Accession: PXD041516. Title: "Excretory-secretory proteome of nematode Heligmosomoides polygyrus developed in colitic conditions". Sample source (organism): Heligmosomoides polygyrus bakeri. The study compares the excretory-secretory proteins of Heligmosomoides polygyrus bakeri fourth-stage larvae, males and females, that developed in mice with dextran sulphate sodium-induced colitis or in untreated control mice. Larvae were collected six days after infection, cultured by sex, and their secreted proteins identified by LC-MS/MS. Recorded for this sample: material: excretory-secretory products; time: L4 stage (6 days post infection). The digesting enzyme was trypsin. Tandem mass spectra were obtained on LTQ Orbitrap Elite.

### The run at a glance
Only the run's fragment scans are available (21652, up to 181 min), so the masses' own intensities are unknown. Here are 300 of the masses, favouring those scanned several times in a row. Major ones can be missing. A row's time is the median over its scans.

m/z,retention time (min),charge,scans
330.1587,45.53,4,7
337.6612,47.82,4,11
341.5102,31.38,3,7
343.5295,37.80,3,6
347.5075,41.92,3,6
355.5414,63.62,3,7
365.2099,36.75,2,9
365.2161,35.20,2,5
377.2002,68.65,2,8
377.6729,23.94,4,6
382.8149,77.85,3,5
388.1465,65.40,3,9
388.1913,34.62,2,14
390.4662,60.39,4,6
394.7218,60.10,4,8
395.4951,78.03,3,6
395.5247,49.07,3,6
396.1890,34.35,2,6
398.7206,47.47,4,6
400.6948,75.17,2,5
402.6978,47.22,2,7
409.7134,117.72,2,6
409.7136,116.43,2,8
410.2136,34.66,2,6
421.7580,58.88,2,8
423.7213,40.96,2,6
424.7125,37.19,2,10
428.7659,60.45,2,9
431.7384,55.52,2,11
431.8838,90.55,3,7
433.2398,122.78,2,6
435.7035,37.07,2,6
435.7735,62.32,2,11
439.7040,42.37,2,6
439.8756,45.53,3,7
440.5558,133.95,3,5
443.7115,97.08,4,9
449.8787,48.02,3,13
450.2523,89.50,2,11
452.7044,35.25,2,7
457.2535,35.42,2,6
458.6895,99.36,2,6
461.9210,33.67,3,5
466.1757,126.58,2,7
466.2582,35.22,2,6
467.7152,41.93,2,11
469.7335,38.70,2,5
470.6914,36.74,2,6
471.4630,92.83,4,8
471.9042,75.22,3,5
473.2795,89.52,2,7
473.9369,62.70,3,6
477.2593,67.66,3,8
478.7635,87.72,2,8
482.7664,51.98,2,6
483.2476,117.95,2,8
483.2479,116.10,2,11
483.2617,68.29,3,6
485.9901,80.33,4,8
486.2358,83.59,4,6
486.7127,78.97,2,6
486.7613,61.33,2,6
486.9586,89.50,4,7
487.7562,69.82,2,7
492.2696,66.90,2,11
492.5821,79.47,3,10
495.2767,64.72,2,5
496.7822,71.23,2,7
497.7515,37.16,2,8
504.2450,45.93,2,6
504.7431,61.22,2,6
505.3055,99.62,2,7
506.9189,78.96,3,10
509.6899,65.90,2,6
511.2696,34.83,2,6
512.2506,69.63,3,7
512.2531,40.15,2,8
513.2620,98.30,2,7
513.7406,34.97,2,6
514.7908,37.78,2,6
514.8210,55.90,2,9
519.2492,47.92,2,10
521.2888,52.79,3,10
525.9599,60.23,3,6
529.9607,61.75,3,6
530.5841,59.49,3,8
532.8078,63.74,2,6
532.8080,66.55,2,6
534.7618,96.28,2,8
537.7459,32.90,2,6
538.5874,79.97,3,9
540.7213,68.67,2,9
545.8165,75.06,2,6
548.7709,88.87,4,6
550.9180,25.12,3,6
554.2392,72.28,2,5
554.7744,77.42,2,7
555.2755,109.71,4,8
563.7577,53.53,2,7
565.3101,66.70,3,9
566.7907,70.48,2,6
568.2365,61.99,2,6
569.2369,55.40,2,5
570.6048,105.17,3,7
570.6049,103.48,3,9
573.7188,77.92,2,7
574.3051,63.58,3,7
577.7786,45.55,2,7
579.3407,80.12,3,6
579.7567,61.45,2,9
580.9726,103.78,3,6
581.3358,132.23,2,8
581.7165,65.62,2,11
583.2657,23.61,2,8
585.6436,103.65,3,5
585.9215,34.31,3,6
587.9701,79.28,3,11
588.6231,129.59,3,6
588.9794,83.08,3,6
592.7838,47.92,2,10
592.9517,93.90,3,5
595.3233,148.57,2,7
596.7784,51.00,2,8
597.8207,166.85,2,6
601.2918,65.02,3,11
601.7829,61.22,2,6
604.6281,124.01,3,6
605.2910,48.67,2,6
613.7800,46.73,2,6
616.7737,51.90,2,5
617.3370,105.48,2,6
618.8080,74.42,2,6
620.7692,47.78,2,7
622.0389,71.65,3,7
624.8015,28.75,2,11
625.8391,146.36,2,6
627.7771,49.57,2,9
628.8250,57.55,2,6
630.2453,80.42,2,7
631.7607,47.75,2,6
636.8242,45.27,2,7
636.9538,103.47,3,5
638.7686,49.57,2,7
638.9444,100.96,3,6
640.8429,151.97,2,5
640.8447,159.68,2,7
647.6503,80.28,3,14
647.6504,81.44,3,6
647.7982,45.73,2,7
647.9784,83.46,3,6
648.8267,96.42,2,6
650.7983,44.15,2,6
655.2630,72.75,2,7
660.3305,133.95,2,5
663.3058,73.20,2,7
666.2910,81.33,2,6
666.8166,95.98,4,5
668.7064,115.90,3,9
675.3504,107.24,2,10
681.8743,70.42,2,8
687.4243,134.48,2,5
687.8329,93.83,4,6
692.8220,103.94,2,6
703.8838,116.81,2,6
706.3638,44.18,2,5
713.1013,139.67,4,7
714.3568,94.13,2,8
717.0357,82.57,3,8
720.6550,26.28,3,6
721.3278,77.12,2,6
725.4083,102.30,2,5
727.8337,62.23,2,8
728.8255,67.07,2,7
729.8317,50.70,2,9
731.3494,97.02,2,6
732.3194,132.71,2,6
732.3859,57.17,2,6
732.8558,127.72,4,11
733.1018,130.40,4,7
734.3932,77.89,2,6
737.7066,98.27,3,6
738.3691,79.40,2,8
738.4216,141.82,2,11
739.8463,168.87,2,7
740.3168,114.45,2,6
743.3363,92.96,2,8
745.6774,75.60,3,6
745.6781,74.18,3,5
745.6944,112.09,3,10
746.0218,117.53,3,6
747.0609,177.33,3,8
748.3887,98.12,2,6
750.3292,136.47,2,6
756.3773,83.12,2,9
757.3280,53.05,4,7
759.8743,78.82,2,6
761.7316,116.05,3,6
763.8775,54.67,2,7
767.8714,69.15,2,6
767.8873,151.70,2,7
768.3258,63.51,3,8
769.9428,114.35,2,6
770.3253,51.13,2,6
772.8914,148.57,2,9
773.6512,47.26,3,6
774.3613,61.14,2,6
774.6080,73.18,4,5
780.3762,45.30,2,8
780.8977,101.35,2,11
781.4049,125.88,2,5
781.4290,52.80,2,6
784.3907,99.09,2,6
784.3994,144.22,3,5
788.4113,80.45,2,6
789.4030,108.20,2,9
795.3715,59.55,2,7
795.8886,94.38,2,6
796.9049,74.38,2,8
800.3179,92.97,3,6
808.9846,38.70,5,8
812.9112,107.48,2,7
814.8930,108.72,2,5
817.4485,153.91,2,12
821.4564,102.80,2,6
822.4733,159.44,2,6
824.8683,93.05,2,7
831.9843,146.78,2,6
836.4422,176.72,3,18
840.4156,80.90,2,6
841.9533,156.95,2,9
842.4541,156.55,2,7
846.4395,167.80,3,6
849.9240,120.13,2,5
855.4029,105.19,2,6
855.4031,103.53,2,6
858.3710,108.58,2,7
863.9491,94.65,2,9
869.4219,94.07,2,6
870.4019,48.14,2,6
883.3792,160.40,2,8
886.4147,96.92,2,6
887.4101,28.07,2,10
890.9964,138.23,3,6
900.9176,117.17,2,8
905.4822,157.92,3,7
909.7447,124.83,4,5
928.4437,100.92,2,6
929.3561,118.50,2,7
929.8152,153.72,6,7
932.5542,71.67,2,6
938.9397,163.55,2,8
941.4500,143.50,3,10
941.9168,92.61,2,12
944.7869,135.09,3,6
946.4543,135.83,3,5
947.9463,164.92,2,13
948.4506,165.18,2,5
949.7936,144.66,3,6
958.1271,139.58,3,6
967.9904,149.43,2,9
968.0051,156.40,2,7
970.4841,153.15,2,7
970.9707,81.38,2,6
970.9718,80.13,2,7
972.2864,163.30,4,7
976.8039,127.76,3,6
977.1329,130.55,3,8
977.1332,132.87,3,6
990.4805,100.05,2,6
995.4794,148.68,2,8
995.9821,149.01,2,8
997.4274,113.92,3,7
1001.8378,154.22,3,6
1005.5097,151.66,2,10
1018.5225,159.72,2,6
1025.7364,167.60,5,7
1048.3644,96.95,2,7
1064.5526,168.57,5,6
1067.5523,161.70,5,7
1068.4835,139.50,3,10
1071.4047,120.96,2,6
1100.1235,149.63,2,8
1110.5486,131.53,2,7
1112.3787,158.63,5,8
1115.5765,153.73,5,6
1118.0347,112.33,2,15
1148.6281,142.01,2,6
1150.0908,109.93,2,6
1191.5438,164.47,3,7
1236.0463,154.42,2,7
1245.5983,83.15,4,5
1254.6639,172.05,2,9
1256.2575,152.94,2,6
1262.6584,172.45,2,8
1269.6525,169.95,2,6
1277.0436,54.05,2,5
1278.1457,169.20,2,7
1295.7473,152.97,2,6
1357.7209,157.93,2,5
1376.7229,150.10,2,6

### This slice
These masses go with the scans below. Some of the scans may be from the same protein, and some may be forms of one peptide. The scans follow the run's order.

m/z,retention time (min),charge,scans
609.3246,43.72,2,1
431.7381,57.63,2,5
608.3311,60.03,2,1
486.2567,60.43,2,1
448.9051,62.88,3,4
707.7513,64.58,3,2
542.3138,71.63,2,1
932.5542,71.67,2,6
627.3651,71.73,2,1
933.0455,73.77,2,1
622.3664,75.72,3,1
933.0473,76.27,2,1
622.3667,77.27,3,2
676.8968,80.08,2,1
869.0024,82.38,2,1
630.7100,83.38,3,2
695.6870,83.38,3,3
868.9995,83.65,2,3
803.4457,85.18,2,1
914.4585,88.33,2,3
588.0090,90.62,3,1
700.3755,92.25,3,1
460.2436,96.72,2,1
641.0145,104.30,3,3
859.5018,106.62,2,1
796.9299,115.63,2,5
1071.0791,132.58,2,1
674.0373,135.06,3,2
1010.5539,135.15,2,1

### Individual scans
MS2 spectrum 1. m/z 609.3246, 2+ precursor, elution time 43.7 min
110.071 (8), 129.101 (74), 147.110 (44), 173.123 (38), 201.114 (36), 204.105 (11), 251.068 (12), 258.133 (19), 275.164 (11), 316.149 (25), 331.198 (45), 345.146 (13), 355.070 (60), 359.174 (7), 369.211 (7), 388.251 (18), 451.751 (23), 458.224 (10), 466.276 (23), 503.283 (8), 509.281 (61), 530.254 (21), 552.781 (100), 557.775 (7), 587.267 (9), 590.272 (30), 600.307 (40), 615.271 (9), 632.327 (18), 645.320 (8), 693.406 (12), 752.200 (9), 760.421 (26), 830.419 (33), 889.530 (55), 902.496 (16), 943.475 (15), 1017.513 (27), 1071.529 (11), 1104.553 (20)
Likeliest peptide: LSDAAKEDLQK, 0.99
From: Fatty-acid and retinol-binding protein 1 (HPBE_LOCUS23575, A0A183GLK6)
Assignments:
- y1-H2O, 129.101
- b3, 316.149
- y8^2, 451.751
- b5, 458.224
- y4, 503.283
- y10^2, 552.781
- y5, 632.327
- y6, 760.421
- y8, 902.496
- b9, 943.475
- y9, 1017.513
- b10, 1071.529
- y10, 1104.553

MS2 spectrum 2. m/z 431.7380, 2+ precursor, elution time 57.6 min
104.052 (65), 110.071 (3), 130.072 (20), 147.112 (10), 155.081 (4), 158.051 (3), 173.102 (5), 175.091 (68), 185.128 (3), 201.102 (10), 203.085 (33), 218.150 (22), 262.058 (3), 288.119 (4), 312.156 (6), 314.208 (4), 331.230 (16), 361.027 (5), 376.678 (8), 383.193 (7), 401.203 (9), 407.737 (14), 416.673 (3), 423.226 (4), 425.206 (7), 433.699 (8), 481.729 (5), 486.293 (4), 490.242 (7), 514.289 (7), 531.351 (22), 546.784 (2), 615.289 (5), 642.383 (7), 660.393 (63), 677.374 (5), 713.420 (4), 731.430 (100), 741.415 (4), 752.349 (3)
Likeliest peptide: MAESLLAK, 0.99
From: Fatty-acid and retinol-binding protein 1 (HPBE_LOCUS23575, A0A183GLK6)
Assignments:
- immonium M, 104.052
- y1, 147.112
- a2, 175.091
- LA internal, 185.128
- b2, 203.085
- y2, 218.150
- AES internal, 288.119
- y3-NH3, 314.208
- y3, 331.230
- AESL internal, 401.203
- prec-NH3^2, 423.226
- y5, 531.351
- y6-H2O, 642.383
- y6, 660.393
- y7-H2O, 713.420
- y7, 731.430

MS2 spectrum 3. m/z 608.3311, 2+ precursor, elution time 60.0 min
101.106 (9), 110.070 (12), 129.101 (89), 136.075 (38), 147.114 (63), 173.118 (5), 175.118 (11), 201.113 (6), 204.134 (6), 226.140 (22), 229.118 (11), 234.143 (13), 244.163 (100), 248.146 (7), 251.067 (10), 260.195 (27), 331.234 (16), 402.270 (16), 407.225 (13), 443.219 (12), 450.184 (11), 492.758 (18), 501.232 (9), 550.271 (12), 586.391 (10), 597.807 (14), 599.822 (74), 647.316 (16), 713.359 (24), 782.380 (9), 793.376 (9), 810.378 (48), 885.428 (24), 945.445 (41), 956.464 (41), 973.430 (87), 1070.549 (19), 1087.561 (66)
Likeliest peptide: KNEEEALAALK, 0.99
From: Fatty-acid and retinol-binding protein 1 (HPBE_LOCUS23575, A0A183GLK6)
Assignments:
- a1, 101.106
- y1-H2O, 129.101
- y1, 147.114
- y2, 260.195
- y3, 331.234
- y4, 402.270
- b8^2, 443.219
- b4, 501.232
- y6, 586.391
- prec-NH3^2, 599.822
- b8, 885.428
- b9, 956.464
- y10-NH3, 1070.549
- y10, 1087.561

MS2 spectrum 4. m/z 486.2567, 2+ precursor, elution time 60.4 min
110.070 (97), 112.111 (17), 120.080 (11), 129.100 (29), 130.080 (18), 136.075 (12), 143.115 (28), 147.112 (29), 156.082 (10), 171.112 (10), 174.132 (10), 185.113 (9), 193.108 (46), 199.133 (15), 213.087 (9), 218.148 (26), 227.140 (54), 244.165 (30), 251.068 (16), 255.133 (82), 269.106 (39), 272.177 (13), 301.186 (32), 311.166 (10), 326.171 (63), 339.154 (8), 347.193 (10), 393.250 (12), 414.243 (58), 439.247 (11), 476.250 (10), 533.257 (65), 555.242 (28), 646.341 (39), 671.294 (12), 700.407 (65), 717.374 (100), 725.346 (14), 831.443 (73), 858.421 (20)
Likeliest peptide: [+26.0157]-IDALGEEAK, 0.65; else none of these, 0.35
From: Fatty-acid and retinol-binding protein 1 (HPBE_LOCUS23575, A0A183GLK6), if the peptide is right
Assignments:
- a1, 112.111
- y1-H2O, 129.100
- y1, 147.112
- y2, 218.148
- a2, 227.140
- b2, 255.133
- b3, 326.171
- y3, 347.193
- b4, 439.247
- y5, 533.257
- y6, 646.341
- y7, 717.374

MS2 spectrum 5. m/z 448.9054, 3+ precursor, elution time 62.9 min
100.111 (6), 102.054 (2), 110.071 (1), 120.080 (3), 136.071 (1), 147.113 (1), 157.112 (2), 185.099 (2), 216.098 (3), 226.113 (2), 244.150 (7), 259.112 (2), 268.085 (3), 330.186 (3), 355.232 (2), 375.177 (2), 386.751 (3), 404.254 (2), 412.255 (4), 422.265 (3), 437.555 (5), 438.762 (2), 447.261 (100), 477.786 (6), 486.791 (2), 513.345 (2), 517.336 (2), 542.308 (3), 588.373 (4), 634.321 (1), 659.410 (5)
Likeliest peptide: NEEEALAALKEK, 0.99
From: Fatty-acid and retinol-binding protein 1 (HPBE_LOCUS23575, A0A183GLK6)
Assignments:
- immonium E, 102.054
- y1, 147.113
- a2, 216.098
- y7^2, 386.751
- y3, 404.254
- y8^2, 422.265
- y9-H2O^2, 477.786
- y9^2, 486.791
- y4, 517.336
- y10-H2O^2, 542.308
- y5, 588.373
- y6, 659.410

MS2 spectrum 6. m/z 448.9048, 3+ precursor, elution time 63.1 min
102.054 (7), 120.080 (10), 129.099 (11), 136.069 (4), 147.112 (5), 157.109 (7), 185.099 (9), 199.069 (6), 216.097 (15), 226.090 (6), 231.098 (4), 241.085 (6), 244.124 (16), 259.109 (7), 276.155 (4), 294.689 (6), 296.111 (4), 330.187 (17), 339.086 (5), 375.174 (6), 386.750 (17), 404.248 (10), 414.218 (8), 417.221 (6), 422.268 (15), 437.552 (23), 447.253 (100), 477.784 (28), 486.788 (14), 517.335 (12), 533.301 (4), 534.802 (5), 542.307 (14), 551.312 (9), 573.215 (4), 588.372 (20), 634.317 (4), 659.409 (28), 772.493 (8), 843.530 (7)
The same precursor as scan 5 and at about the same time. The peaks in common include that scan's y1, y3, y4, y5, y6, y7^2, y8^2 and y9^2.
Likeliest peptide: NEEEALAALKEK, 0.99
From: Fatty-acid and retinol-binding protein 1 (HPBE_LOCUS23575, A0A183GLK6)
Assignments:
- immonium E, 102.054
- y1, 147.112
- a2, 216.097
- y2, 276.155
- y5^2, 294.689
- y7^2, 386.750
- y3, 404.248
- y8^2, 422.268
- y9-H2O^2, 477.784
- y9^2, 486.788
- y4, 517.335
- y10-H2O^2, 542.307
- y10^2, 551.312
- b5, 573.215
- y5, 588.372
- y6, 659.409
- y7, 772.493
- y8, 843.530

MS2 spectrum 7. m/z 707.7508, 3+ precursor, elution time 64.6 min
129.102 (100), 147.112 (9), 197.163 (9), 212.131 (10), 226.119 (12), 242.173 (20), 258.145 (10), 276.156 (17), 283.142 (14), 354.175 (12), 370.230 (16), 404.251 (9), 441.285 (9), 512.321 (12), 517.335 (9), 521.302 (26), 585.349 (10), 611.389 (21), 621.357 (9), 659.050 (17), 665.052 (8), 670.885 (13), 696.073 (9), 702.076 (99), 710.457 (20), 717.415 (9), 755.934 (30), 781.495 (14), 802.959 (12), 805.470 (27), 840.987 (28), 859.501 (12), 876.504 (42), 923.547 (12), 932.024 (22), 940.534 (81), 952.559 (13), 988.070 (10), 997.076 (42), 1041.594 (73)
Likeliest peptide: KIQAAVVAGNKPNLAELKEK, 0.99
From: Fatty-acid and retinol-binding protein 1 (HPBE_LOCUS23575, A0A183GLK6)
Assignments:
- y1-H2O, 129.102
- y1, 147.112
- y2-H2O, 258.145
- y2, 276.156
- y3, 404.251
- b4, 441.285
- b5, 512.321
- y4, 517.335
- y9^2, 521.302
- y10^2, 585.349
- b6, 611.389
- y19^3, 665.052
- y12^2, 670.885
- prec-NH3^3, 702.076
- b7, 710.457
- y6, 717.415
- y14^2, 755.934
- b8, 781.495
- b16^2, 802.959
- y15^2, 805.470
- y16^2, 840.987
- b17^2, 859.501
- y17^2, 876.504
- b18^2, 923.547
- y18-NH3^2, 932.024
- y18^2, 940.534
- b10, 952.559
- b19^2, 988.070
- y19^2, 997.076
- y9, 1041.594

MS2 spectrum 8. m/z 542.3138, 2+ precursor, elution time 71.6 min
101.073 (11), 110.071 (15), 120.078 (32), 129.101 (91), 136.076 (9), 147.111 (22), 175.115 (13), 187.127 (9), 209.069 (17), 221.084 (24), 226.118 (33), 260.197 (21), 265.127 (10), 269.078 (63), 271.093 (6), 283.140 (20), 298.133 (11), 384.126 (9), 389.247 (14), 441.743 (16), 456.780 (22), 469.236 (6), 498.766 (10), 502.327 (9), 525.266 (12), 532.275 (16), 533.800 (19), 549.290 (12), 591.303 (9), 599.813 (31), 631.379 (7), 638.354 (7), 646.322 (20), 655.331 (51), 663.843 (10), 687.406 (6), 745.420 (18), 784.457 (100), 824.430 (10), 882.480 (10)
Likeliest peptide: GNKPNLAELK, 0.98
From: Fatty-acid and retinol-binding protein 1 (HPBE_LOCUS23575, A0A183GLK6)
Assignments:
- y1-H2O, 129.101
- y1, 147.111
- y2, 260.197
- b3-NH3, 283.140
- y8^2, 456.780
- PNLAE internal, 525.266
- prec-NH3^2, 533.800
- PNLAEL internal, 638.354
- y6, 687.406
- y7, 784.457
- b8, 824.430

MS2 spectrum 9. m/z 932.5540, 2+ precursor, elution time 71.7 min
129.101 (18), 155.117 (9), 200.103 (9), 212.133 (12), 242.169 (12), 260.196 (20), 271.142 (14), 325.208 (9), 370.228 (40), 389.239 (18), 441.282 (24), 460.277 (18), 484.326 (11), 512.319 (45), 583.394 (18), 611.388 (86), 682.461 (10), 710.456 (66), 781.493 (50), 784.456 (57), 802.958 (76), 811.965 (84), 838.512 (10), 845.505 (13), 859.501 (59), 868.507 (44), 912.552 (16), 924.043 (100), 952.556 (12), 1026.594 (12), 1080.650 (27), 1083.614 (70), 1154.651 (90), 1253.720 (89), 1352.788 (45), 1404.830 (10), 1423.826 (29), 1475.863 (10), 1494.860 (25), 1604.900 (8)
Against scan 7, the neutral mass is about 257.14 Da lighter. The peaks in common include that scan's b4, b5, b6, b7, b8, b10, b16^2 and b17^2. Moved by the same mass, divided by the ion's charge: scan 7's y4 to 260.196 (y2 here), y6 to 460.277 (y4 here), y9 to 784.456 (y7 here), y18^2 to 811.965 (y16^2 here), y19^2 to 868.507 (y17^2 here).
Likeliest peptide: KIQAAVVAGNKPNLAELK, 0.99
From: Fatty-acid and retinol-binding protein 1 (HPBE_LOCUS23575, A0A183GLK6)
Assignments:
- y1-H2O, 129.101
- QA internal, 200.103
- y2, 260.196
- QAA internal, 271.142
- y3, 389.239
- b4, 441.282
- y4, 460.277
- a5, 484.326
- b5, 512.319
- a6, 583.394
- b6, 611.388
- a7, 682.461
- b7, 710.456
- b8, 781.493
- y7, 784.456
- b16^2, 802.958
- y16^2, 811.965
- b9, 838.512
- b17^2, 859.501
- y17^2, 868.507
- y8, 912.552
- prec-NH3^2, 924.043
- b10, 952.556
- y9, 1026.594
- b11, 1080.650
- y10, 1083.614
- y11, 1154.651
- y12, 1253.720
- y13, 1352.788
- b14, 1404.830
- y14, 1423.826
- b15, 1475.863
- y15, 1494.860
- b16, 1604.900

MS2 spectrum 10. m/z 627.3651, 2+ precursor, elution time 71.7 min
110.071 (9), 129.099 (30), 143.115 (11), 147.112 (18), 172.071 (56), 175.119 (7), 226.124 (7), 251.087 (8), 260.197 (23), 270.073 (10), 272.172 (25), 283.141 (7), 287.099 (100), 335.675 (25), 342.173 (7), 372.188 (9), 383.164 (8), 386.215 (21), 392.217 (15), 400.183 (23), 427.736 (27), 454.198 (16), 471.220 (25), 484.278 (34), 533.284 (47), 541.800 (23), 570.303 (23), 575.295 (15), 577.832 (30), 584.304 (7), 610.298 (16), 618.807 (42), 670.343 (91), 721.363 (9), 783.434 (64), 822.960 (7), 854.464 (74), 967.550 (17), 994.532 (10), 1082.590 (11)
Compared with scan 8, this peptide measures about 170.10 Da heavier. Recurring here: scan 8's y1 and y2. Shifted by that mass: that scan's b8 to 994.532 (b10 here).
Likeliest peptide: VAGNKPNLAELK, 0.60; else none of these, 0.40
From: Fatty-acid and retinol-binding protein 1 (HPBE_LOCUS23575, A0A183GLK6), if the peptide is right
Assignments:
- a2, 143.115
- y1, 147.112
- y2, 260.197
- b4, 342.173
- y11^2, 577.832
- b10, 994.532

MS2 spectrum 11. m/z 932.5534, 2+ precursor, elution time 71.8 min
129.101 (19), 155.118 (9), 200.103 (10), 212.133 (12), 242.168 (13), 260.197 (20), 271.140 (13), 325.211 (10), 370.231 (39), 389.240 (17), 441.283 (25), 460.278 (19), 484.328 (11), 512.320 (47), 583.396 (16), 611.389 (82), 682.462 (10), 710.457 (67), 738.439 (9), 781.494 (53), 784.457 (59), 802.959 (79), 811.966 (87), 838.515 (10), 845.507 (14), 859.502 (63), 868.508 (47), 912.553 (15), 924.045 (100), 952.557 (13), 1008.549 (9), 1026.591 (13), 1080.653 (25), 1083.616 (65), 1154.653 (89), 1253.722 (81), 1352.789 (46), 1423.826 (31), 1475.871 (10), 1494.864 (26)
Same precursor as scan 9 and at about the same time. The peaks in common include scan 9's y10, y11, y12, y13, y14, y15, y16^2 and y17^2.
Likeliest peptide: KIQAAVVAGNKPNLAELK, 0.99
From: Fatty-acid and retinol-binding protein 1 (HPBE_LOCUS23575, A0A183GLK6)
Assignments:
- y1-H2O, 129.101
- QA internal, 200.103
- y2, 260.197
- QAA internal, 271.140
- y3, 389.240
- b4, 441.283
- y4, 460.278
- a5, 484.328
- b5, 512.320
- a6, 583.396
- b6, 611.389
- a7, 682.462
- b7, 710.457
- b15^2, 738.439
- b8, 781.494
- y7, 784.457
- b16^2, 802.959
- y16^2, 811.966
- b9, 838.515
- b17^2, 859.502
- y17^2, 868.508
- y8, 912.553
- prec-NH3^2, 924.045
- b10, 952.557
- y9, 1026.591
- b11, 1080.653
- y10, 1083.616
- y11, 1154.653
- y12, 1253.722
- y13, 1352.789
- y14, 1423.826
- b15, 1475.871
- y15, 1494.864

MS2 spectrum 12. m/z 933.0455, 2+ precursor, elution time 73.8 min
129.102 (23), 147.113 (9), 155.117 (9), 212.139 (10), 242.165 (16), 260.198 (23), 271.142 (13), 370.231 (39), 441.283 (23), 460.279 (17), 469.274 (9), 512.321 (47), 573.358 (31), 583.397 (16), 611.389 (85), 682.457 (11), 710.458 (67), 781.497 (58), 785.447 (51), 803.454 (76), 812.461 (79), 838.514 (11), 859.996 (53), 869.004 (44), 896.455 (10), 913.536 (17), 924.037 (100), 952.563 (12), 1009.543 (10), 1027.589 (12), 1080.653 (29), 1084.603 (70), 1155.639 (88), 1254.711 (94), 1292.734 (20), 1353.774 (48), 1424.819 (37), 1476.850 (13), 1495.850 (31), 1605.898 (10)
Compared with scan 9, this peptide measures about 0.98 Da heavier. Recurring here: that scan's b6, b7, b8, b9, b10, b11, y2 and y4. Moved by the same mass, divided by the ion's charge: that scan's b15 to 1476.850, b16 to 1605.898, b16^2 to 803.454, b17^2 to 859.996, y7 to 785.447.
Likeliest peptide: KIQAAVVAGNKPN[+0.9840]LAELK, 0.98
From: Fatty-acid and retinol-binding protein 1 (HPBE_LOCUS23575, A0A183GLK6)
Assignments:
- y1-H2O, 129.102
- y1, 147.113
- y2, 260.198
- QAA internal, 271.142
- b4, 441.283
- y4, 460.279
- b5, 512.321
- y5, 573.358
- a6, 583.397
- b6, 611.389
- b7, 710.458
- b8, 781.497
- y7, 785.447
- b16^2, 803.454
- y16^2, 812.461
- b9, 838.514
- b17^2, 859.996
- y17^2, 869.004
- y8, 913.536
- prec-H2O^2, 924.037
- b10, 952.563
- y9, 1027.589
- b11, 1080.653
- y10, 1084.603
- y11, 1155.639
- y12, 1254.711
- b13, 1292.734
- y13, 1353.774
- y14, 1424.819
- b15, 1476.850
- y15, 1495.850
- b16, 1605.898

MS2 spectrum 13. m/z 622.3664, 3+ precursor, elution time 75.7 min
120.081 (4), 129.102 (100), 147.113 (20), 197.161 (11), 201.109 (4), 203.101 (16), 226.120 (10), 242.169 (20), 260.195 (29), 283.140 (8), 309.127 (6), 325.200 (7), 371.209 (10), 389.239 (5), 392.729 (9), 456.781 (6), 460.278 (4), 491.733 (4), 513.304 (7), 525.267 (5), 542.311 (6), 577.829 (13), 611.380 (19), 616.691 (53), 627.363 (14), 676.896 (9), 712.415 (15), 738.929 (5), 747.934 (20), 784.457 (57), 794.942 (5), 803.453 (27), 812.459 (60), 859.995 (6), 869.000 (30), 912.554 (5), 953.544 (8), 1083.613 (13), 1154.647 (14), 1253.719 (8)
The same neutral mass as scan 12, at another charge, but 2 min later. A modification may sit on another residue here, which would move the fragments between the two sites. The peaks in common include scan 12's b16^2, b17^2, y1, y2, y4, y16^2 and y17^2.
Likeliest peptide: KIQ[+0.9840]AAVVAGNKPNLAELK, 0.99
From: Fatty-acid and retinol-binding protein 1 (HPBE_LOCUS23575, A0A183GLK6)
Assignments:
- y1-H2O, 129.102
- y1, 147.113
- y2, 260.195
- y3, 389.239
- y7^2, 392.729
- y8^2, 456.781
- y4, 460.278
- b5, 513.304
- PNLAE internal, 525.267
- y10^2, 542.311
- y11^2, 577.829
- prec-NH3^3, 616.691
- y12^2, 627.363
- y13^2, 676.896
- y14^2, 712.415
- b15^2, 738.929
- y15^2, 747.934
- y7, 784.457
- b16-NH3^2, 794.942
- b16^2, 803.453
- y16^2, 812.459
- b17^2, 859.995
- y17^2, 869.000
- y8, 912.554
- b10, 953.544
- y10, 1083.613
- y11, 1154.647
- y12, 1253.719

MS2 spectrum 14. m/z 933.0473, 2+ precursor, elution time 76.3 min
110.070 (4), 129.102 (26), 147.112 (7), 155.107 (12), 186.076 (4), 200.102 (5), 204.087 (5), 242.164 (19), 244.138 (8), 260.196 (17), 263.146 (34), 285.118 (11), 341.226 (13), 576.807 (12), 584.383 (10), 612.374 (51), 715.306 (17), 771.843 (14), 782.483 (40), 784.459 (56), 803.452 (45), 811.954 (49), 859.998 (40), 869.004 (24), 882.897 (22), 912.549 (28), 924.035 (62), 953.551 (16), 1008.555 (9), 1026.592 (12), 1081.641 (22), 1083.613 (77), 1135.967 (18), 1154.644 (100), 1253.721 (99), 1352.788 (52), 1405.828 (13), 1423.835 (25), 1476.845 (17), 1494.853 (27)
Same neutral mass as scan 13, at another charge. The peaks in common include that scan's y1, y2, y7, y8, y10, y11, y12 and y17^2.
Likeliest peptide: KIQ[+0.9840]AAVVAGNKPNLAELK, 0.90
From: Fatty-acid and retinol-binding protein 1 (HPBE_LOCUS23575, A0A183GLK6)
Assignments:
- y1-H2O, 129.102
- y1, 147.112
- y2, 260.196
- b6, 612.374
- b8, 782.483
- y7, 784.459
- b16^2, 803.452
- b17^2, 859.998
- y17^2, 869.004
- y8, 912.549
- prec-H2O^2, 924.035
- b10, 953.551
- y9, 1026.592
- b11, 1081.641
- y10, 1083.613
- y11, 1154.644
- y12, 1253.721
- y13, 1352.788
- b14, 1405.828
- y14, 1423.835
- b15, 1476.845
- y15, 1494.853

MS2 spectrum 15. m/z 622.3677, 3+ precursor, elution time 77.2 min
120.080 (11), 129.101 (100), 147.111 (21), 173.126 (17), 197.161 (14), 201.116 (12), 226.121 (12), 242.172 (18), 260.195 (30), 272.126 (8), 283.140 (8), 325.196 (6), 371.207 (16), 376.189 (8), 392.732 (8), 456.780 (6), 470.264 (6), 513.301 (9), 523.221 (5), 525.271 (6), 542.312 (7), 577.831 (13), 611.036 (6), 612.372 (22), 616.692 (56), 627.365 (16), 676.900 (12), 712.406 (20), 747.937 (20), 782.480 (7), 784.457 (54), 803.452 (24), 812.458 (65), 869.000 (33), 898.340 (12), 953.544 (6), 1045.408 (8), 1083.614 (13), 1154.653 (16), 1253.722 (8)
Same neutral mass as scan 14, at another charge. The peaks in common include scan 14's b16^2, y1, y2, y7, y10, y11, y12 and y17^2.
Likeliest peptide: KIQ[+0.9840]AAVVAGNKPNLAELK, 0.99
From: Fatty-acid and retinol-binding protein 1 (HPBE_LOCUS23575, A0A183GLK6)
Assignments:
- y1-H2O, 129.101
- y1, 147.111
- y2, 260.195
- Q[+0.9840]AA internal, 272.126
- AGNK internal, 371.207
- y7^2, 392.732
- y8^2, 456.780
- b5, 513.301
- PNLAE internal, 525.271
- y10^2, 542.312
- y11^2, 577.831
- b6, 612.372
- prec-NH3^3, 616.692
- y12^2, 627.365
- y13^2, 676.900
- y15^2, 747.937
- b8, 782.480
- y7, 784.457
- b16^2, 803.452
- y16^2, 812.458
- y17^2, 869.000
- b10, 953.544
- y10, 1083.614
- y11, 1154.653
- y12, 1253.722

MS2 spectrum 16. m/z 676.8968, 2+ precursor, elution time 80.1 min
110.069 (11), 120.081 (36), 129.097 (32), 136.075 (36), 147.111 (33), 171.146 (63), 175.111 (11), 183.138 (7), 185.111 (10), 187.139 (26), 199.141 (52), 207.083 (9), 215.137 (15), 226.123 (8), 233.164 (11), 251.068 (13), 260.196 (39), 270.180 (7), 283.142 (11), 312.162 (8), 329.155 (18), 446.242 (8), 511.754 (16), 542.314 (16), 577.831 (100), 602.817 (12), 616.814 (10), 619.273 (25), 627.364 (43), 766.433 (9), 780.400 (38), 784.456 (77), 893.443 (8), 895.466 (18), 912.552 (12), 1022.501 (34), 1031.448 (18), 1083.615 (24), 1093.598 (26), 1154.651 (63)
Compared with scan 8, this peptide measures about 269.17 Da heavier. The peaks in common include that scan's y1, y2 and y7. Moved by the same mass: scan 8's b8 to 1093.598 (b11 here).
Likeliest peptide: VVAGNKPNLAELK, 0.99
From: Fatty-acid and retinol-binding protein 1 (HPBE_LOCUS23575, A0A183GLK6)
Assignments:
- y1, 147.111
- a2, 171.146
- b2, 199.141
- y2, 260.196
- b3, 270.180
- y10^2, 542.314
- y11^2, 577.831
- y12^2, 627.364
- y7, 784.456
- y8, 912.552
- y10, 1083.615
- b11, 1093.598
- y11, 1154.651

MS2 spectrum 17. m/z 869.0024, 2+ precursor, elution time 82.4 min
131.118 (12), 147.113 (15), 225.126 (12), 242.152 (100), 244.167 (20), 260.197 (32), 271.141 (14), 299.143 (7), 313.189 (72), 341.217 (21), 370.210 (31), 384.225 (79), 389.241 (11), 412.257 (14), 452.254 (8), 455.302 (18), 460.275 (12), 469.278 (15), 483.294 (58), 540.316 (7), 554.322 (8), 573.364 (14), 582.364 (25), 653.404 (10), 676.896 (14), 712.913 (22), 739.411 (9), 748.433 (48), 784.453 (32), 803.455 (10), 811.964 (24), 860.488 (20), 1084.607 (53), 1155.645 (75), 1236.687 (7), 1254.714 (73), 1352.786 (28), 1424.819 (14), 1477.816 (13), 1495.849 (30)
Against scan 12, this peptide measures about 128.09 Da lighter. The peaks in common include that scan's y2, y4, y5, y10, y11, y12, y14 and y15. Shifted by that mass: that scan's b4 to 313.189 (b3 here), b5 to 384.225 (b4 here), b6 to 483.294 (b5 here), b7 to 582.364 (b6 here), b8 to 653.404 (b7 here).
Likeliest peptide: IQAAVVAGN[+0.9840]KPNLAELK, 0.85; else IQAAVVAGNKPN[+0.9840]LAELK, 0.10
From: Fatty-acid and retinol-binding protein 1 (HPBE_LOCUS23575, A0A183GLK6)
Assignments (first sequence):
- y1, 147.113
- b2-NH3, 225.126
- b2, 242.152
- y2, 260.197
- QAA internal, 271.141
- b3, 313.189
- QAAV internal, 370.210
- b4, 384.225
- y3, 389.241
- a5, 455.302
- y4, 460.275
- b5, 483.294
- y5, 573.364
- b6, 582.364
- b7, 653.404
- y14^2, 712.913
- b15^2, 739.411
- y15^2, 748.433
- y7, 784.453
- y16-H2O^2, 803.455
- prec-NH3^2, 860.488
- y10, 1084.607
- y11, 1155.645
- y12-H2O, 1236.687
- y12, 1254.714
- y14, 1424.819
- b15, 1477.816
- y15, 1495.849

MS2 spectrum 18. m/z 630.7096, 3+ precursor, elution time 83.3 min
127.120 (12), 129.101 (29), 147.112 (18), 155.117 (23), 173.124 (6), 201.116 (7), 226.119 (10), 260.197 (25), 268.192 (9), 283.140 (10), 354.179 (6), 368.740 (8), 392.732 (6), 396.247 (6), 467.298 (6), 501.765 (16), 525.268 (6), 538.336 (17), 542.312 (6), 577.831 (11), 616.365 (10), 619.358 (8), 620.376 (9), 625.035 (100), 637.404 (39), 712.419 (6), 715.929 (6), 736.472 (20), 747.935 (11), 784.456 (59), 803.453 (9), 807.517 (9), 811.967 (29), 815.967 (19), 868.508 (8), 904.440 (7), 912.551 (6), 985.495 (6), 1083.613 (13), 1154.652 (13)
Against scan 9, this peptide measures about 26.01 Da heavier. Recurring here: that scan's y2, y7, y8, y10, y11, y16^2 and y17^2. Moved by the same mass: scan 9's b4 to 467.298, b5 to 538.336, b6 to 637.404, b7 to 736.472, b8 to 807.517.
Likeliest peptide: [+26.0157]-KIQAAVVAGNKPNLAELK, 0.90
From: Fatty-acid and retinol-binding protein 1 (HPBE_LOCUS23575, A0A183GLK6)
Assignments:
- y1-H2O, 129.101
- y1, 147.112
- b1, 155.117
- y2, 260.197
- b7^2, 368.740
- y7^2, 392.732
- b4, 467.298
- PNLAE internal, 525.268
- b5, 538.336
- y10^2, 542.312
- y11^2, 577.831
- b6-NH3, 620.376
- prec-NH3^3, 625.035
- b6, 637.404
- y14^2, 712.419
- b14^2, 715.929
- b7, 736.472
- y15^2, 747.935
- y7, 784.456
- y16-NH3^2, 803.453
- b8, 807.517
- y16^2, 811.967
- b16^2, 815.967
- y17^2, 868.508
- y8, 912.551
- y10, 1083.613
- y11, 1154.652

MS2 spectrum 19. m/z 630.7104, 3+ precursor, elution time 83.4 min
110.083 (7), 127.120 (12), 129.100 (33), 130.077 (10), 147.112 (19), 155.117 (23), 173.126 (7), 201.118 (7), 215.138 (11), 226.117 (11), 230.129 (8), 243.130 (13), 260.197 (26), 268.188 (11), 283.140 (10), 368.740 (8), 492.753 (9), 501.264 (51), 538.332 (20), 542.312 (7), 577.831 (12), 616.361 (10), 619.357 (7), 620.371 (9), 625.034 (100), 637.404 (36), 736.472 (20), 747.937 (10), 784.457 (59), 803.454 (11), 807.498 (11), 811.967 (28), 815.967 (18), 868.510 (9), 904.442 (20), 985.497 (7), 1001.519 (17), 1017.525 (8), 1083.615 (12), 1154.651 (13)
Same precursor as scan 18 and at about the same time. Shared peaks include scan 18's y7, y10, y10^2, y11, y11^2, y15^2, y16^2 and y17^2.
Likeliest peptide: [+26.0157]-KIQAAVVAGNKPNLAELK, 0.90
From: Fatty-acid and retinol-binding protein 1 (HPBE_LOCUS23575, A0A183GLK6)
Assignments:
- y1, 147.112
- b1, 155.117
- y2, 260.197
- b7^2, 368.740
- b5, 538.332
- y10^2, 542.312
- y11^2, 577.831
- b6-NH3, 620.371
- prec-NH3^3, 625.034
- b6, 637.404
- b7, 736.472
- y15^2, 747.937
- y7, 784.457
- y16-NH3^2, 803.454
- y16^2, 811.967
- b16^2, 815.967
- y17^2, 868.510
- y10, 1083.615
- y11, 1154.651

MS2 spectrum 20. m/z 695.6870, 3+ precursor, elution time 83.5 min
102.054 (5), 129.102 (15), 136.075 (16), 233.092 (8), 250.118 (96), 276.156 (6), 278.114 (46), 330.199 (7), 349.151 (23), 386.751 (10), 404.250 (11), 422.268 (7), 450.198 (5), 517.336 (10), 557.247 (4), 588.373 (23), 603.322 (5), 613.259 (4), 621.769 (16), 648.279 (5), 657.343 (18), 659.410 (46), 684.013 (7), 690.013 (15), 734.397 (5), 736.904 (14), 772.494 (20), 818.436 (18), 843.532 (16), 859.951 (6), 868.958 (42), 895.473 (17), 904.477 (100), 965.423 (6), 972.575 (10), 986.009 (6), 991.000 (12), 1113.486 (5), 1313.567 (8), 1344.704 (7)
Against scan 5, the neutral mass is about 740.34 Da heavier. Recurring here: that scan's y3, y4, y5, y6, y7^2 and y8^2.
Likeliest peptide: NYATYKNEEEALAALKEK, 0.99
From: Fatty-acid and retinol-binding protein 1 (HPBE_LOCUS23575, A0A183GLK6)
Assignments:
- immonium E, 102.054
- y1-H2O, 129.102
- immonium Y, 136.075
- a2, 250.118
- y2, 276.156
- b2, 278.114
- b3, 349.151
- y7^2, 386.751
- y3, 404.250
- y8^2, 422.268
- b4, 450.198
- y4, 517.336
- b9^2, 557.247
- y5, 588.373
- y16^3, 603.322
- b5, 613.259
- b10^2, 621.769
- b11-H2O^2, 648.279
- y6, 659.410
- prec-NH3^3, 690.013
- y13^2, 736.904
- y7, 772.494
- y14^2, 818.436
- y8, 843.532
- y15-H2O^2, 859.951
- y15^2, 868.958
- y16-H2O^2, 895.473
- y16^2, 904.477
- y9, 972.575
- y17^2, 986.009
- b9, 1113.486
- b11, 1313.567
- y12, 1344.704

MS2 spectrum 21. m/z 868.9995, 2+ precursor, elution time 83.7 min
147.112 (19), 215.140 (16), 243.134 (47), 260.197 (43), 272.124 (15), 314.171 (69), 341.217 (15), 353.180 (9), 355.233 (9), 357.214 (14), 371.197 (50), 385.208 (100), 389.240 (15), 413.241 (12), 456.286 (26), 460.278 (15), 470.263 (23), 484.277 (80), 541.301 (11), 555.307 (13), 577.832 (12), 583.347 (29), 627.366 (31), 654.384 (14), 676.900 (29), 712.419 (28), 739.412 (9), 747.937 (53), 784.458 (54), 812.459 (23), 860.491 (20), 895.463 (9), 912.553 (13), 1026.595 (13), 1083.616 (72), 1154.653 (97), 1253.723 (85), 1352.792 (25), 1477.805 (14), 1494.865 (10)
Same precursor as scan 17. A modification may sit on another residue here, which would move the fragments between the two sites. Recurring here: that scan's b15, b15^2, y1, y2, y3, y4 and y7.
Likeliest peptide: IQ[+0.9840]AAVVAGNKPNLAELK, 0.99
From: Fatty-acid and retinol-binding protein 1 (HPBE_LOCUS23575, A0A183GLK6)
Assignments:
- y1, 147.112
- a2, 215.140
- b2, 243.134
- y2, 260.197
- Q[+0.9840]AA internal, 272.124
- b3, 314.171
- AAVV internal, 341.217
- a4, 357.214
- b4, 385.208
- y3, 389.240
- a5, 456.286
- y4, 460.278
- b5, 484.277
- y11^2, 577.832
- b6, 583.347
- y12^2, 627.366
- b7, 654.384
- y13^2, 676.900
- y14^2, 712.419
- b15^2, 739.412
- y15^2, 747.937
- y7, 784.458
- y16^2, 812.459
- prec-NH3^2, 860.491
- y8, 912.553
- y9, 1026.595
- y10, 1083.616
- y11, 1154.653
- y12, 1253.723
- y13, 1352.792
- b15, 1477.805
- y15, 1494.865

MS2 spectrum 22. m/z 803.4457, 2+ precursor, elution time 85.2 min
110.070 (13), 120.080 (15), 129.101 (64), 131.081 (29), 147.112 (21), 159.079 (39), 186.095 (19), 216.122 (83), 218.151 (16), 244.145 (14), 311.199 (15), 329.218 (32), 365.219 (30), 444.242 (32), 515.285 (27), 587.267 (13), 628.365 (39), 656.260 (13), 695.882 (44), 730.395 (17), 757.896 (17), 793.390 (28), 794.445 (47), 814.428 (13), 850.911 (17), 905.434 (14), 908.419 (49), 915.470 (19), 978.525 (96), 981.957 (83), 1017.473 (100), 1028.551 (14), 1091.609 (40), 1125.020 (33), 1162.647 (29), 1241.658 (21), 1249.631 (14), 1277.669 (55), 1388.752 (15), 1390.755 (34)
Likeliest peptide: SKIDALGEEAKVFAK, 0.99
From: Fatty-acid and retinol-binding protein 1 (HPBE_LOCUS23575, A0A183GLK6)
Assignments:
- immonium F, 120.080
- y1-H2O, 129.101
- y1, 147.112
- y2, 218.151
- b3, 329.218
- y3, 365.219
- b4, 444.242
- b5, 515.285
- b6, 628.365
- y13^2, 695.882
- b14^2, 730.395
- prec-H2O^2, 794.445
- b8, 814.428
- y9, 978.525
- y10, 1091.609
- y11, 1162.647
- b12, 1241.658
- y12, 1277.669
- b13, 1388.752
- y13, 1390.755

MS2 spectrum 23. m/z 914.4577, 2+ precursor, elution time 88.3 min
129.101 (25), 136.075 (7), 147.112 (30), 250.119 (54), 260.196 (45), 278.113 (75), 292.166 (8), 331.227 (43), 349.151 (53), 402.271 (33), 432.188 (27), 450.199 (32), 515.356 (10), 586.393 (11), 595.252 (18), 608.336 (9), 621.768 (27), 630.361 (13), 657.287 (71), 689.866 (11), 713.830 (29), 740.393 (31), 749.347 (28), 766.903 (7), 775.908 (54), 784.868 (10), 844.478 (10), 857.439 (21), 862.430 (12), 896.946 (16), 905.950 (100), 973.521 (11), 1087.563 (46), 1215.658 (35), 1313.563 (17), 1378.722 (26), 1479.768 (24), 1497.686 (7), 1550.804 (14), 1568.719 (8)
Compared with scan 20, this peptide measures about 257.14 Da lighter. Recurring here: that scan's b2, b3, b4, b10^2 and b11. Moved by the same mass: scan 20's y3 to 147.112 (y1 here), y4 to 260.196 (y2 here), y6 to 402.271 (y4 here), y7 to 515.356 (y5 here), y8 to 586.393 (y6 here).
Likeliest peptide: NYATYKNEEEALAALK, 0.99
From: Fatty-acid and retinol-binding protein 1 (HPBE_LOCUS23575, A0A183GLK6)
Assignments:
- y1-H2O, 129.101
- immonium Y, 136.075
- y1, 147.112
- a2, 250.119
- y2, 260.196
- b2, 278.113
- YK internal, 292.166
- b3, 349.151
- y4, 402.271
- b4-H2O, 432.188
- b4, 450.199
- y5, 515.356
- y6, 586.393
- b5-H2O, 595.252
- y11^2, 608.336
- b10^2, 621.768
- b11^2, 657.287
- y12^2, 689.866
- b12^2, 713.830
- y13^2, 740.393
- b13^2, 749.347
- y14-H2O^2, 766.903
- y14^2, 775.908
- b14^2, 784.868
- y8, 844.478
- y15^2, 857.439
- prec-NH3^2, 905.950
- y9, 973.521
- y10, 1087.563
- y11, 1215.658
- b11, 1313.563
- y12, 1378.722
- y13, 1479.768
- b13, 1497.686
- y14, 1550.804
- b14, 1568.719

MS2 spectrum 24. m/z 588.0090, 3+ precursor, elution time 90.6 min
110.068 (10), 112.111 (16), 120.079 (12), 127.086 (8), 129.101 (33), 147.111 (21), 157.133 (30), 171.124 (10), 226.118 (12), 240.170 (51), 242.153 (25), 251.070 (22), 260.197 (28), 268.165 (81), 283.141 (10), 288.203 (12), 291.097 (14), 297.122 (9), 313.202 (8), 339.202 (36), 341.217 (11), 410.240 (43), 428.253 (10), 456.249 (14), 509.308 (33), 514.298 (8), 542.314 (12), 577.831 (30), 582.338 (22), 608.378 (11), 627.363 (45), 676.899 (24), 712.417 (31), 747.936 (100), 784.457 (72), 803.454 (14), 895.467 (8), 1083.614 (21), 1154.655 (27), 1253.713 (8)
Against scan 18, the neutral mass is about 128.10 Da lighter. Recurring here: that scan's y2, y7, y10, y10^2, y11, y11^2, y14^2 and y15^2. Shifted by that mass: scan 18's b4 to 339.202 (b3 here), b5 to 410.240 (b4 here), b6 to 509.308 (b5 here), b7 to 608.378 (b6 here).
Likeliest peptide: [+26.0157]-IQAAVVAGNKPNLAELK, 0.85; else none of these, 0.15
From: Fatty-acid and retinol-binding protein 1 (HPBE_LOCUS23575, A0A183GLK6)
Assignments:
- a1, 112.111
- y1-H2O, 129.101
- y1, 147.111
- a2, 240.170
- y2, 260.197
- b2, 268.165
- b3, 339.202
- AAVV internal, 341.217
- b4, 410.240
- b5, 509.308
- y10^2, 542.314
- y11^2, 577.831
- prec-NH3^3, 582.338
- b6, 608.378
- y12^2, 627.363
- y13^2, 676.899
- y14^2, 712.417
- y15^2, 747.936
- y7, 784.457
- y16-NH3^2, 803.454
- y10, 1083.614
- y11, 1154.655
- y12, 1253.713

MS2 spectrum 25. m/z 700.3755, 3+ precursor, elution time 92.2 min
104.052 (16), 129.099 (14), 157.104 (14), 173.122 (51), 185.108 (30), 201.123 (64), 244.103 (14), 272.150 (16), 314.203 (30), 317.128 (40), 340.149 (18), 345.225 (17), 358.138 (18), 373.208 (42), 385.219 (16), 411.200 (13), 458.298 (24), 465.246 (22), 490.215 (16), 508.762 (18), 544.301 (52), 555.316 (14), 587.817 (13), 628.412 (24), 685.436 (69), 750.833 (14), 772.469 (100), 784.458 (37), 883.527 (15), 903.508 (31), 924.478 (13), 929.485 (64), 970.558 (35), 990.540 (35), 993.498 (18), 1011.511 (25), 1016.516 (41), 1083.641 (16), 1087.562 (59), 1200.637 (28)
Likeliest peptide: unidentified

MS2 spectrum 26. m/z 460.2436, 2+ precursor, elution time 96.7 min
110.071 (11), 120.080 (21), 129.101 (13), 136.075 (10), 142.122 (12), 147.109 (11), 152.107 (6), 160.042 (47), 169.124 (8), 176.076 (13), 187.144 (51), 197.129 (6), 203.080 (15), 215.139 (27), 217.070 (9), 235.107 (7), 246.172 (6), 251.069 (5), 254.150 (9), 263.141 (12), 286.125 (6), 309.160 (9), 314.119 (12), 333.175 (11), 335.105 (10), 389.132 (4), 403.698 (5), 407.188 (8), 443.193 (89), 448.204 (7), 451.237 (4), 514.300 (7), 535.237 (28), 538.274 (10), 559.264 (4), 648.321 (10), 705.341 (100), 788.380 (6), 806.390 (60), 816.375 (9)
Likeliest peptide: LTGLSDADK, 0.90
From: Fatty-acid and retinol-binding protein 1 (HPBE_LOCUS23575, A0A183GLK6)
Assignments:
- y1-H2O, 129.101
- a2, 187.144
- b2-H2O, 197.129
- b2, 215.139
- b3-H2O, 254.150
- y3, 333.175
- SDAD internal, 389.132
- y8^2, 403.698
- y4, 448.204
- prec-H2O^2, 451.237
- y5, 535.237
- y6, 648.321
- y7, 705.341
- y8-H2O, 788.380
- y8, 806.390

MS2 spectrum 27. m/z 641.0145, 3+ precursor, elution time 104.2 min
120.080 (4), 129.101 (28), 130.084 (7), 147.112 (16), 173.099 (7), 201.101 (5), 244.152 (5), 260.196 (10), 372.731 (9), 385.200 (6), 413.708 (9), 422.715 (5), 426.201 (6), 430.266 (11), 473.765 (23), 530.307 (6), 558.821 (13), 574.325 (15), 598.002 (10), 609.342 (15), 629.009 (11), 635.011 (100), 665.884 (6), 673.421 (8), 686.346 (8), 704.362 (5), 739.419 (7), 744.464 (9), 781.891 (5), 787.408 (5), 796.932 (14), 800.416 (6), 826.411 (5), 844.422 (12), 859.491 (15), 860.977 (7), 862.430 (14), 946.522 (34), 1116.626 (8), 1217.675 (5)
Likeliest peptide: EAKDFLTGLSDADKAVLK, 0.99
From: Fatty-acid and retinol-binding protein 1 (HPBE_LOCUS23575, A0A183GLK6)
Assignments:
- immonium F, 120.080
- y1-H2O, 129.101
- y1, 147.112
- y2, 260.196
- y7^2, 372.731
- b8-H2O^2, 422.715
- b4-H2O, 426.201
- y9^2, 473.765
- y10^2, 530.307
- y11^2, 558.821
- y16^3, 574.325
- y17^3, 598.002
- y12^2, 609.342
- prec-H2O^3, 635.011
- y13^2, 665.884
- y6, 673.421
- b6-H2O, 686.346
- b6, 704.362
- y14^2, 739.419
- y7, 744.464
- b15^2, 781.891
- y15^2, 796.932
- b8-H2O, 844.422
- y8, 859.491
- y16^2, 860.977
- b8, 862.430
- y9, 946.522
- y11, 1116.626
- y12, 1217.675

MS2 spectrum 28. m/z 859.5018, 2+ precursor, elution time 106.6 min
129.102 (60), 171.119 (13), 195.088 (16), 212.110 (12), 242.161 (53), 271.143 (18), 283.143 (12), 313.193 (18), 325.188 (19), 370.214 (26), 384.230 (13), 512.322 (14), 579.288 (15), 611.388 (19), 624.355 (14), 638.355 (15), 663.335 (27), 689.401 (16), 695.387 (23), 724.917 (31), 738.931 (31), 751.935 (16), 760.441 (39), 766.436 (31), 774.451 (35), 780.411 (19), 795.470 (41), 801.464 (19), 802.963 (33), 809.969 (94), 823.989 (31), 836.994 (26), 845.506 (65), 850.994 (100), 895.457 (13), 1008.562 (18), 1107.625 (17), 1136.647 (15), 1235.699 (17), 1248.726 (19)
Likeliest peptide: IQAAVVAGNKPNLAE[-18.0106]LK, 0.35; else none of these, 0.65
From: Fatty-acid and retinol-binding protein 1 (HPBE_LOCUS23575, A0A183GLK6), if the peptide is right
Assignments:
- y1-H2O, 129.102
- QAA internal, 271.143
- PNL internal, 325.188
- b4, 384.230
- y15^2, 738.931
- y7, 766.436
- y16^2, 802.963
- prec-NH3^2, 850.994
- y11, 1136.647
- y12, 1235.699

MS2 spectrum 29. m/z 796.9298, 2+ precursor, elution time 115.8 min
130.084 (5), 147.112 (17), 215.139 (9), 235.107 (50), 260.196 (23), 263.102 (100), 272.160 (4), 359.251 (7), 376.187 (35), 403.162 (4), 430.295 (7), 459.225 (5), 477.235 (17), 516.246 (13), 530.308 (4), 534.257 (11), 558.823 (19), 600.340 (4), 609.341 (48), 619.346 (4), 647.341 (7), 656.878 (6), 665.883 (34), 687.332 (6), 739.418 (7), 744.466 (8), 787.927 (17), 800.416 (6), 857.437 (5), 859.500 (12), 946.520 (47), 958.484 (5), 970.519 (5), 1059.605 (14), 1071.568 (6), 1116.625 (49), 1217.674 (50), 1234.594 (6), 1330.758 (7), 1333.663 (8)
Compared with scan 27, this peptide measures about 328.18 Da lighter. Shared peaks include scan 27's y9, y10^2, y11, y11^2, y12, y12^2, y13^2 and y14^2. Moved by the same mass: that scan's b6 to 376.187 (b3 here), b8 to 534.257 (b5 here).
Likeliest peptide: DFLTGLSDADKAVLK, 0.99
From: Fatty-acid and retinol-binding protein 1 (HPBE_LOCUS23575, A0A183GLK6)
Assignments:
- y1-NH3, 130.084
- y1, 147.112
- LT internal, 215.139
- a2, 235.107
- y2, 260.196
- b2, 263.102
- LTG internal, 272.160
- b3, 376.187
- b4-H2O, 459.225
- b4, 477.235
- b5-H2O, 516.246
- y10^2, 530.308
- b5, 534.257
- y11^2, 558.823
- y12-H2O^2, 600.340
- y12^2, 609.341
- a6, 619.346
- b6, 647.341
- y13-H2O^2, 656.878
- y13^2, 665.883
- y14^2, 739.418
- y7, 744.466
- prec-H2O^2, 787.927
- y9, 946.520
- y10, 1059.605
- y11, 1116.625
- y12, 1217.674
- b12, 1234.594
- y13, 1330.758
- b13, 1333.663

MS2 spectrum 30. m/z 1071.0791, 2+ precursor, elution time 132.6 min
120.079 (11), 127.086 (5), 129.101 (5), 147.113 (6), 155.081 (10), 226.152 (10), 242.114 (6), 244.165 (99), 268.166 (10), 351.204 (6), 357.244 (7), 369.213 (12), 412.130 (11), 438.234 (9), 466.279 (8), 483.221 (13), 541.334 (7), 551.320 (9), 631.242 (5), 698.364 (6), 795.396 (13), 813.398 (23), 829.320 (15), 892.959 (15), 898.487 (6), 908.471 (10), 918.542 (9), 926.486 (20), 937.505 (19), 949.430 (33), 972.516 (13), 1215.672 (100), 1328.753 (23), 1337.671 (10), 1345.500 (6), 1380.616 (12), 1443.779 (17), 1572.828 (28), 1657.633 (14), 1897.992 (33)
Likeliest peptide: GPITSIEDIPAEYRELIPK, 0.99
From: Fatty-acid and retinol-binding protein 1 (HPBE_LOCUS23575, A0A183GLK6)
Assignments:
- a2, 127.086
- y1-H2O, 129.101
- y1, 147.113
- b2, 155.081
- y2, 244.165
- b3, 268.166
- b4-H2O, 351.204
- b4, 369.213
- b5-H2O, 438.234
- b6-H2O, 551.320
- b7, 698.364
- b8-H2O, 795.396
- b8, 813.398
- b16^2, 892.959
- a9, 898.487
- b9-H2O, 908.471
- y7, 918.542
- b9, 926.486
- y16^2, 937.505
- y10, 1215.672
- y11, 1328.753
- y12, 1443.779
- y13, 1572.828
- b17, 1897.992

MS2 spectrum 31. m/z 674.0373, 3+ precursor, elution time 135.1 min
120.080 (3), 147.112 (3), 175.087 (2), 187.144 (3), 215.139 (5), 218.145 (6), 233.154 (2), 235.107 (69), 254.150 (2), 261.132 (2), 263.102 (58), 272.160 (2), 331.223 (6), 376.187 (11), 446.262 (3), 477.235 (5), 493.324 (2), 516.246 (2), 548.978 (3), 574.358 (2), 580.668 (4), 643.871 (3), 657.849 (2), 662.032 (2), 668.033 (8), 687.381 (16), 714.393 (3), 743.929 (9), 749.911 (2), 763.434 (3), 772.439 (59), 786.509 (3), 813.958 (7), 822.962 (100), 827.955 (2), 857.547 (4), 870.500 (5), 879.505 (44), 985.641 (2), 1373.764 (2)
Against scan 29, the neutral mass is about 427.25 Da heavier. The peaks in common include scan 29's b2, b3, b4 and y1. Moved by the same mass, divided by the ion's charge: scan 29's y9 to 1373.764 (y13 here), y10^2 to 743.929 (y14^2 here), y11^2 to 772.439 (y15^2 here), y12^2 to 822.962 (y16^2 here), y13^2 to 879.505 (y17^2 here).
Likeliest peptide: DFLTGLSDADKAVLKDIAK, 0.99
From: Fatty-acid and retinol-binding protein 1 (HPBE_LOCUS23575, A0A183GLK6)
Assignments:
- immonium F, 120.080
- y1, 147.112
- LT-CO internal, 187.144
- LT internal, 215.139
- a2, 235.107
- LTG-H2O internal, 254.150
- b2, 263.102
- LTG internal, 272.160
- b3, 376.187
- y4, 446.262
- b4, 477.235
- y9^2, 493.324
- b5-H2O, 516.246
- y16^3, 548.978
- y5, 574.358
- y12^2, 643.871
- prec-H2O^3, 668.033
- y13^2, 687.381
- y14^2, 743.929
- y15-H2O^2, 763.434
- y15^2, 772.439
- y7, 786.509
- y16-H2O^2, 813.958
- y16^2, 822.962
- y8, 857.547
- y17-H2O^2, 870.500
- y17^2, 879.505
- y9, 985.641
- y13, 1373.764

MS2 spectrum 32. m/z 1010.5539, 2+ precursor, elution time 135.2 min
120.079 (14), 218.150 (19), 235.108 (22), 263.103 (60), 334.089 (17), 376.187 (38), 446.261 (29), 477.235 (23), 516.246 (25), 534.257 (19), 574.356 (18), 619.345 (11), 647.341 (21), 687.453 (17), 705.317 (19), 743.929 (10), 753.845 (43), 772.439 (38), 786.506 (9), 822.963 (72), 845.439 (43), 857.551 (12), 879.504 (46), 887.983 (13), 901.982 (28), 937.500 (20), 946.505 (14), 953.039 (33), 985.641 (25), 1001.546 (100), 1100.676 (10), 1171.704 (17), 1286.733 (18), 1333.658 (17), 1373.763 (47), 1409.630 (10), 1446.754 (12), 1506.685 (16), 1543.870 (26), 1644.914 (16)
Same neutral mass as scan 31, in a different charge state and at about the same time. Recurring here: scan 31's y7, y8, y9, y13, y14^2, y15^2, y16^2 and y17^2.
Likeliest peptide: DFLTGLSDADKAVLKDIAK, 0.99
From: Fatty-acid and retinol-binding protein 1 (HPBE_LOCUS23575, A0A183GLK6)
Assignments:
- immonium F, 120.079
- y2, 218.150
- a2, 235.108
- b2, 263.103
- b3, 376.187
- y4, 446.261
- b4, 477.235
- b5-H2O, 516.246
- b5, 534.257
- y5, 574.356
- a6, 619.345
- b6, 647.341
- y14^2, 743.929
- y15^2, 772.439
- y7, 786.506
- y16^2, 822.963
- b16^2, 845.439
- y8, 857.551
- y17^2, 879.504
- b17^2, 901.982
- b18^2, 937.500
- y18^2, 953.039
- y9, 985.641
- prec-H2O^2, 1001.546
- y10, 1100.676
- y11, 1171.704
- y12, 1286.733
- b13, 1333.658
- y13, 1373.763
- b14, 1446.754
- y15, 1543.870
- y16, 1644.914

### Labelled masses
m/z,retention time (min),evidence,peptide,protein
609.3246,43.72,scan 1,LSDAAKEDLQK,Fatty-acid and retinol-binding protein 1 (A0A183GLK6)
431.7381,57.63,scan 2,MAESLLAK,Fatty-acid and retinol-binding protein 1 (A0A183GLK6)
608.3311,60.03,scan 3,KNEEEALAALK,Fatty-acid and retinol-binding protein 1 (A0A183GLK6)
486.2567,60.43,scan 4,[+26.0157]-IDALGEEAK (uncertain),"Fatty-acid and retinol-binding protein 1 (A0A183GLK6), if the peptide is right"
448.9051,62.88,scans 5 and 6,NEEEALAALKEK,Fatty-acid and retinol-binding protein 1 (A0A183GLK6)
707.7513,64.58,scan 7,KIQAAVVAGNKPNLAELKEK,Fatty-acid and retinol-binding protein 1 (A0A183GLK6)
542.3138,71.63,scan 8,GNKPNLAELK,Fatty-acid and retinol-binding protein 1 (A0A183GLK6)
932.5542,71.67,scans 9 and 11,KIQAAVVAGNKPNLAELK,Fatty-acid and retinol-binding protein 1 (A0A183GLK6)
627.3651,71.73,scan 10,VAGNKPNLAELK (uncertain),"Fatty-acid and retinol-binding protein 1 (A0A183GLK6), if the peptide is right"
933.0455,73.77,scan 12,KIQAAVVAGNKPN[+0.9840]LAELK,Fatty-acid and retinol-binding protein 1 (A0A183GLK6)
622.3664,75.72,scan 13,KIQ[+0.9840]AAVVAGNKPNLAELK,Fatty-acid and retinol-binding protein 1 (A0A183GLK6)
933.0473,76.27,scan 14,KIQ[+0.9840]AAVVAGNKPNLAELK,Fatty-acid and retinol-binding protein 1 (A0A183GLK6)
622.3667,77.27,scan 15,KIQ[+0.9840]AAVVAGNKPNLAELK,Fatty-acid and retinol-binding protein 1 (A0A183GLK6)
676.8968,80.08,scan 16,VVAGNKPNLAELK,Fatty-acid and retinol-binding protein 1 (A0A183GLK6)
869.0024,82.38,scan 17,IQAAVVAGN[+0.9840]KPNLAELK (site uncertain),Fatty-acid and retinol-binding protein 1 (A0A183GLK6)
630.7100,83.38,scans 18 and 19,[+26.0157]-KIQAAVVAGNKPNLAELK,Fatty-acid and retinol-binding protein 1 (A0A183GLK6)
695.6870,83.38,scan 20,NYATYKNEEEALAALKEK,Fatty-acid and retinol-binding protein 1 (A0A183GLK6)
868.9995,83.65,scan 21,IQ[+0.9840]AAVVAGNKPNLAELK,Fatty-acid and retinol-binding protein 1 (A0A183GLK6)
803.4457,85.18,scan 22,SKIDALGEEAKVFAK,Fatty-acid and retinol-binding protein 1 (A0A183GLK6)
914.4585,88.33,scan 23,NYATYKNEEEALAALK,Fatty-acid and retinol-binding protein 1 (A0A183GLK6)
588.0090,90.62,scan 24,[+26.0157]-IQAAVVAGNKPNLAELK,Fatty-acid and retinol-binding protein 1 (A0A183GLK6)
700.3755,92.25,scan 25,unknown,-
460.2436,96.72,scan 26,LTGLSDADK,Fatty-acid and retinol-binding protein 1 (A0A183GLK6)
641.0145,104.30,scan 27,EAKDFLTGLSDADKAVLK,Fatty-acid and retinol-binding protein 1 (A0A183GLK6)
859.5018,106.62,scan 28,IQAAVVAGNKPNLAE[-18.0106]LK (only a guess),"Fatty-acid and retinol-binding protein 1 (A0A183GLK6), if the peptide is right"
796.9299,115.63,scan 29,DFLTGLSDADKAVLK,Fatty-acid and retinol-binding protein 1 (A0A183GLK6)
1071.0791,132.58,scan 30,GPITSIEDIPAEYRELIPK,Fatty-acid and retinol-binding protein 1 (A0A183GLK6)
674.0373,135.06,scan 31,DFLTGLSDADKAVLKDIAK,Fatty-acid and retinol-binding protein 1 (A0A183GLK6)
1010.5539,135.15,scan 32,DFLTGLSDADKAVLKDIAK,Fatty-acid and retinol-binding protein 1 (A0A183GLK6)

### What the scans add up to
- Scans 1, 2, 3, 5, 6, 7, 8, 9, 11, 12, 13, 14, 15, 16, 17, 18, 19, 20, 21, 22, 23, 24, 26, 27, 29, 30, 31 and 32: 17 peptides of Fatty-acid and retinol-binding protein 1 (HPBE_LOCUS23575, A0A183GLK6). These scans cover residues 18-76, 93-107, 115-134, 145-155 and 172-179 of its 180 residues. Scans 4, 10 and 28 may belong here too.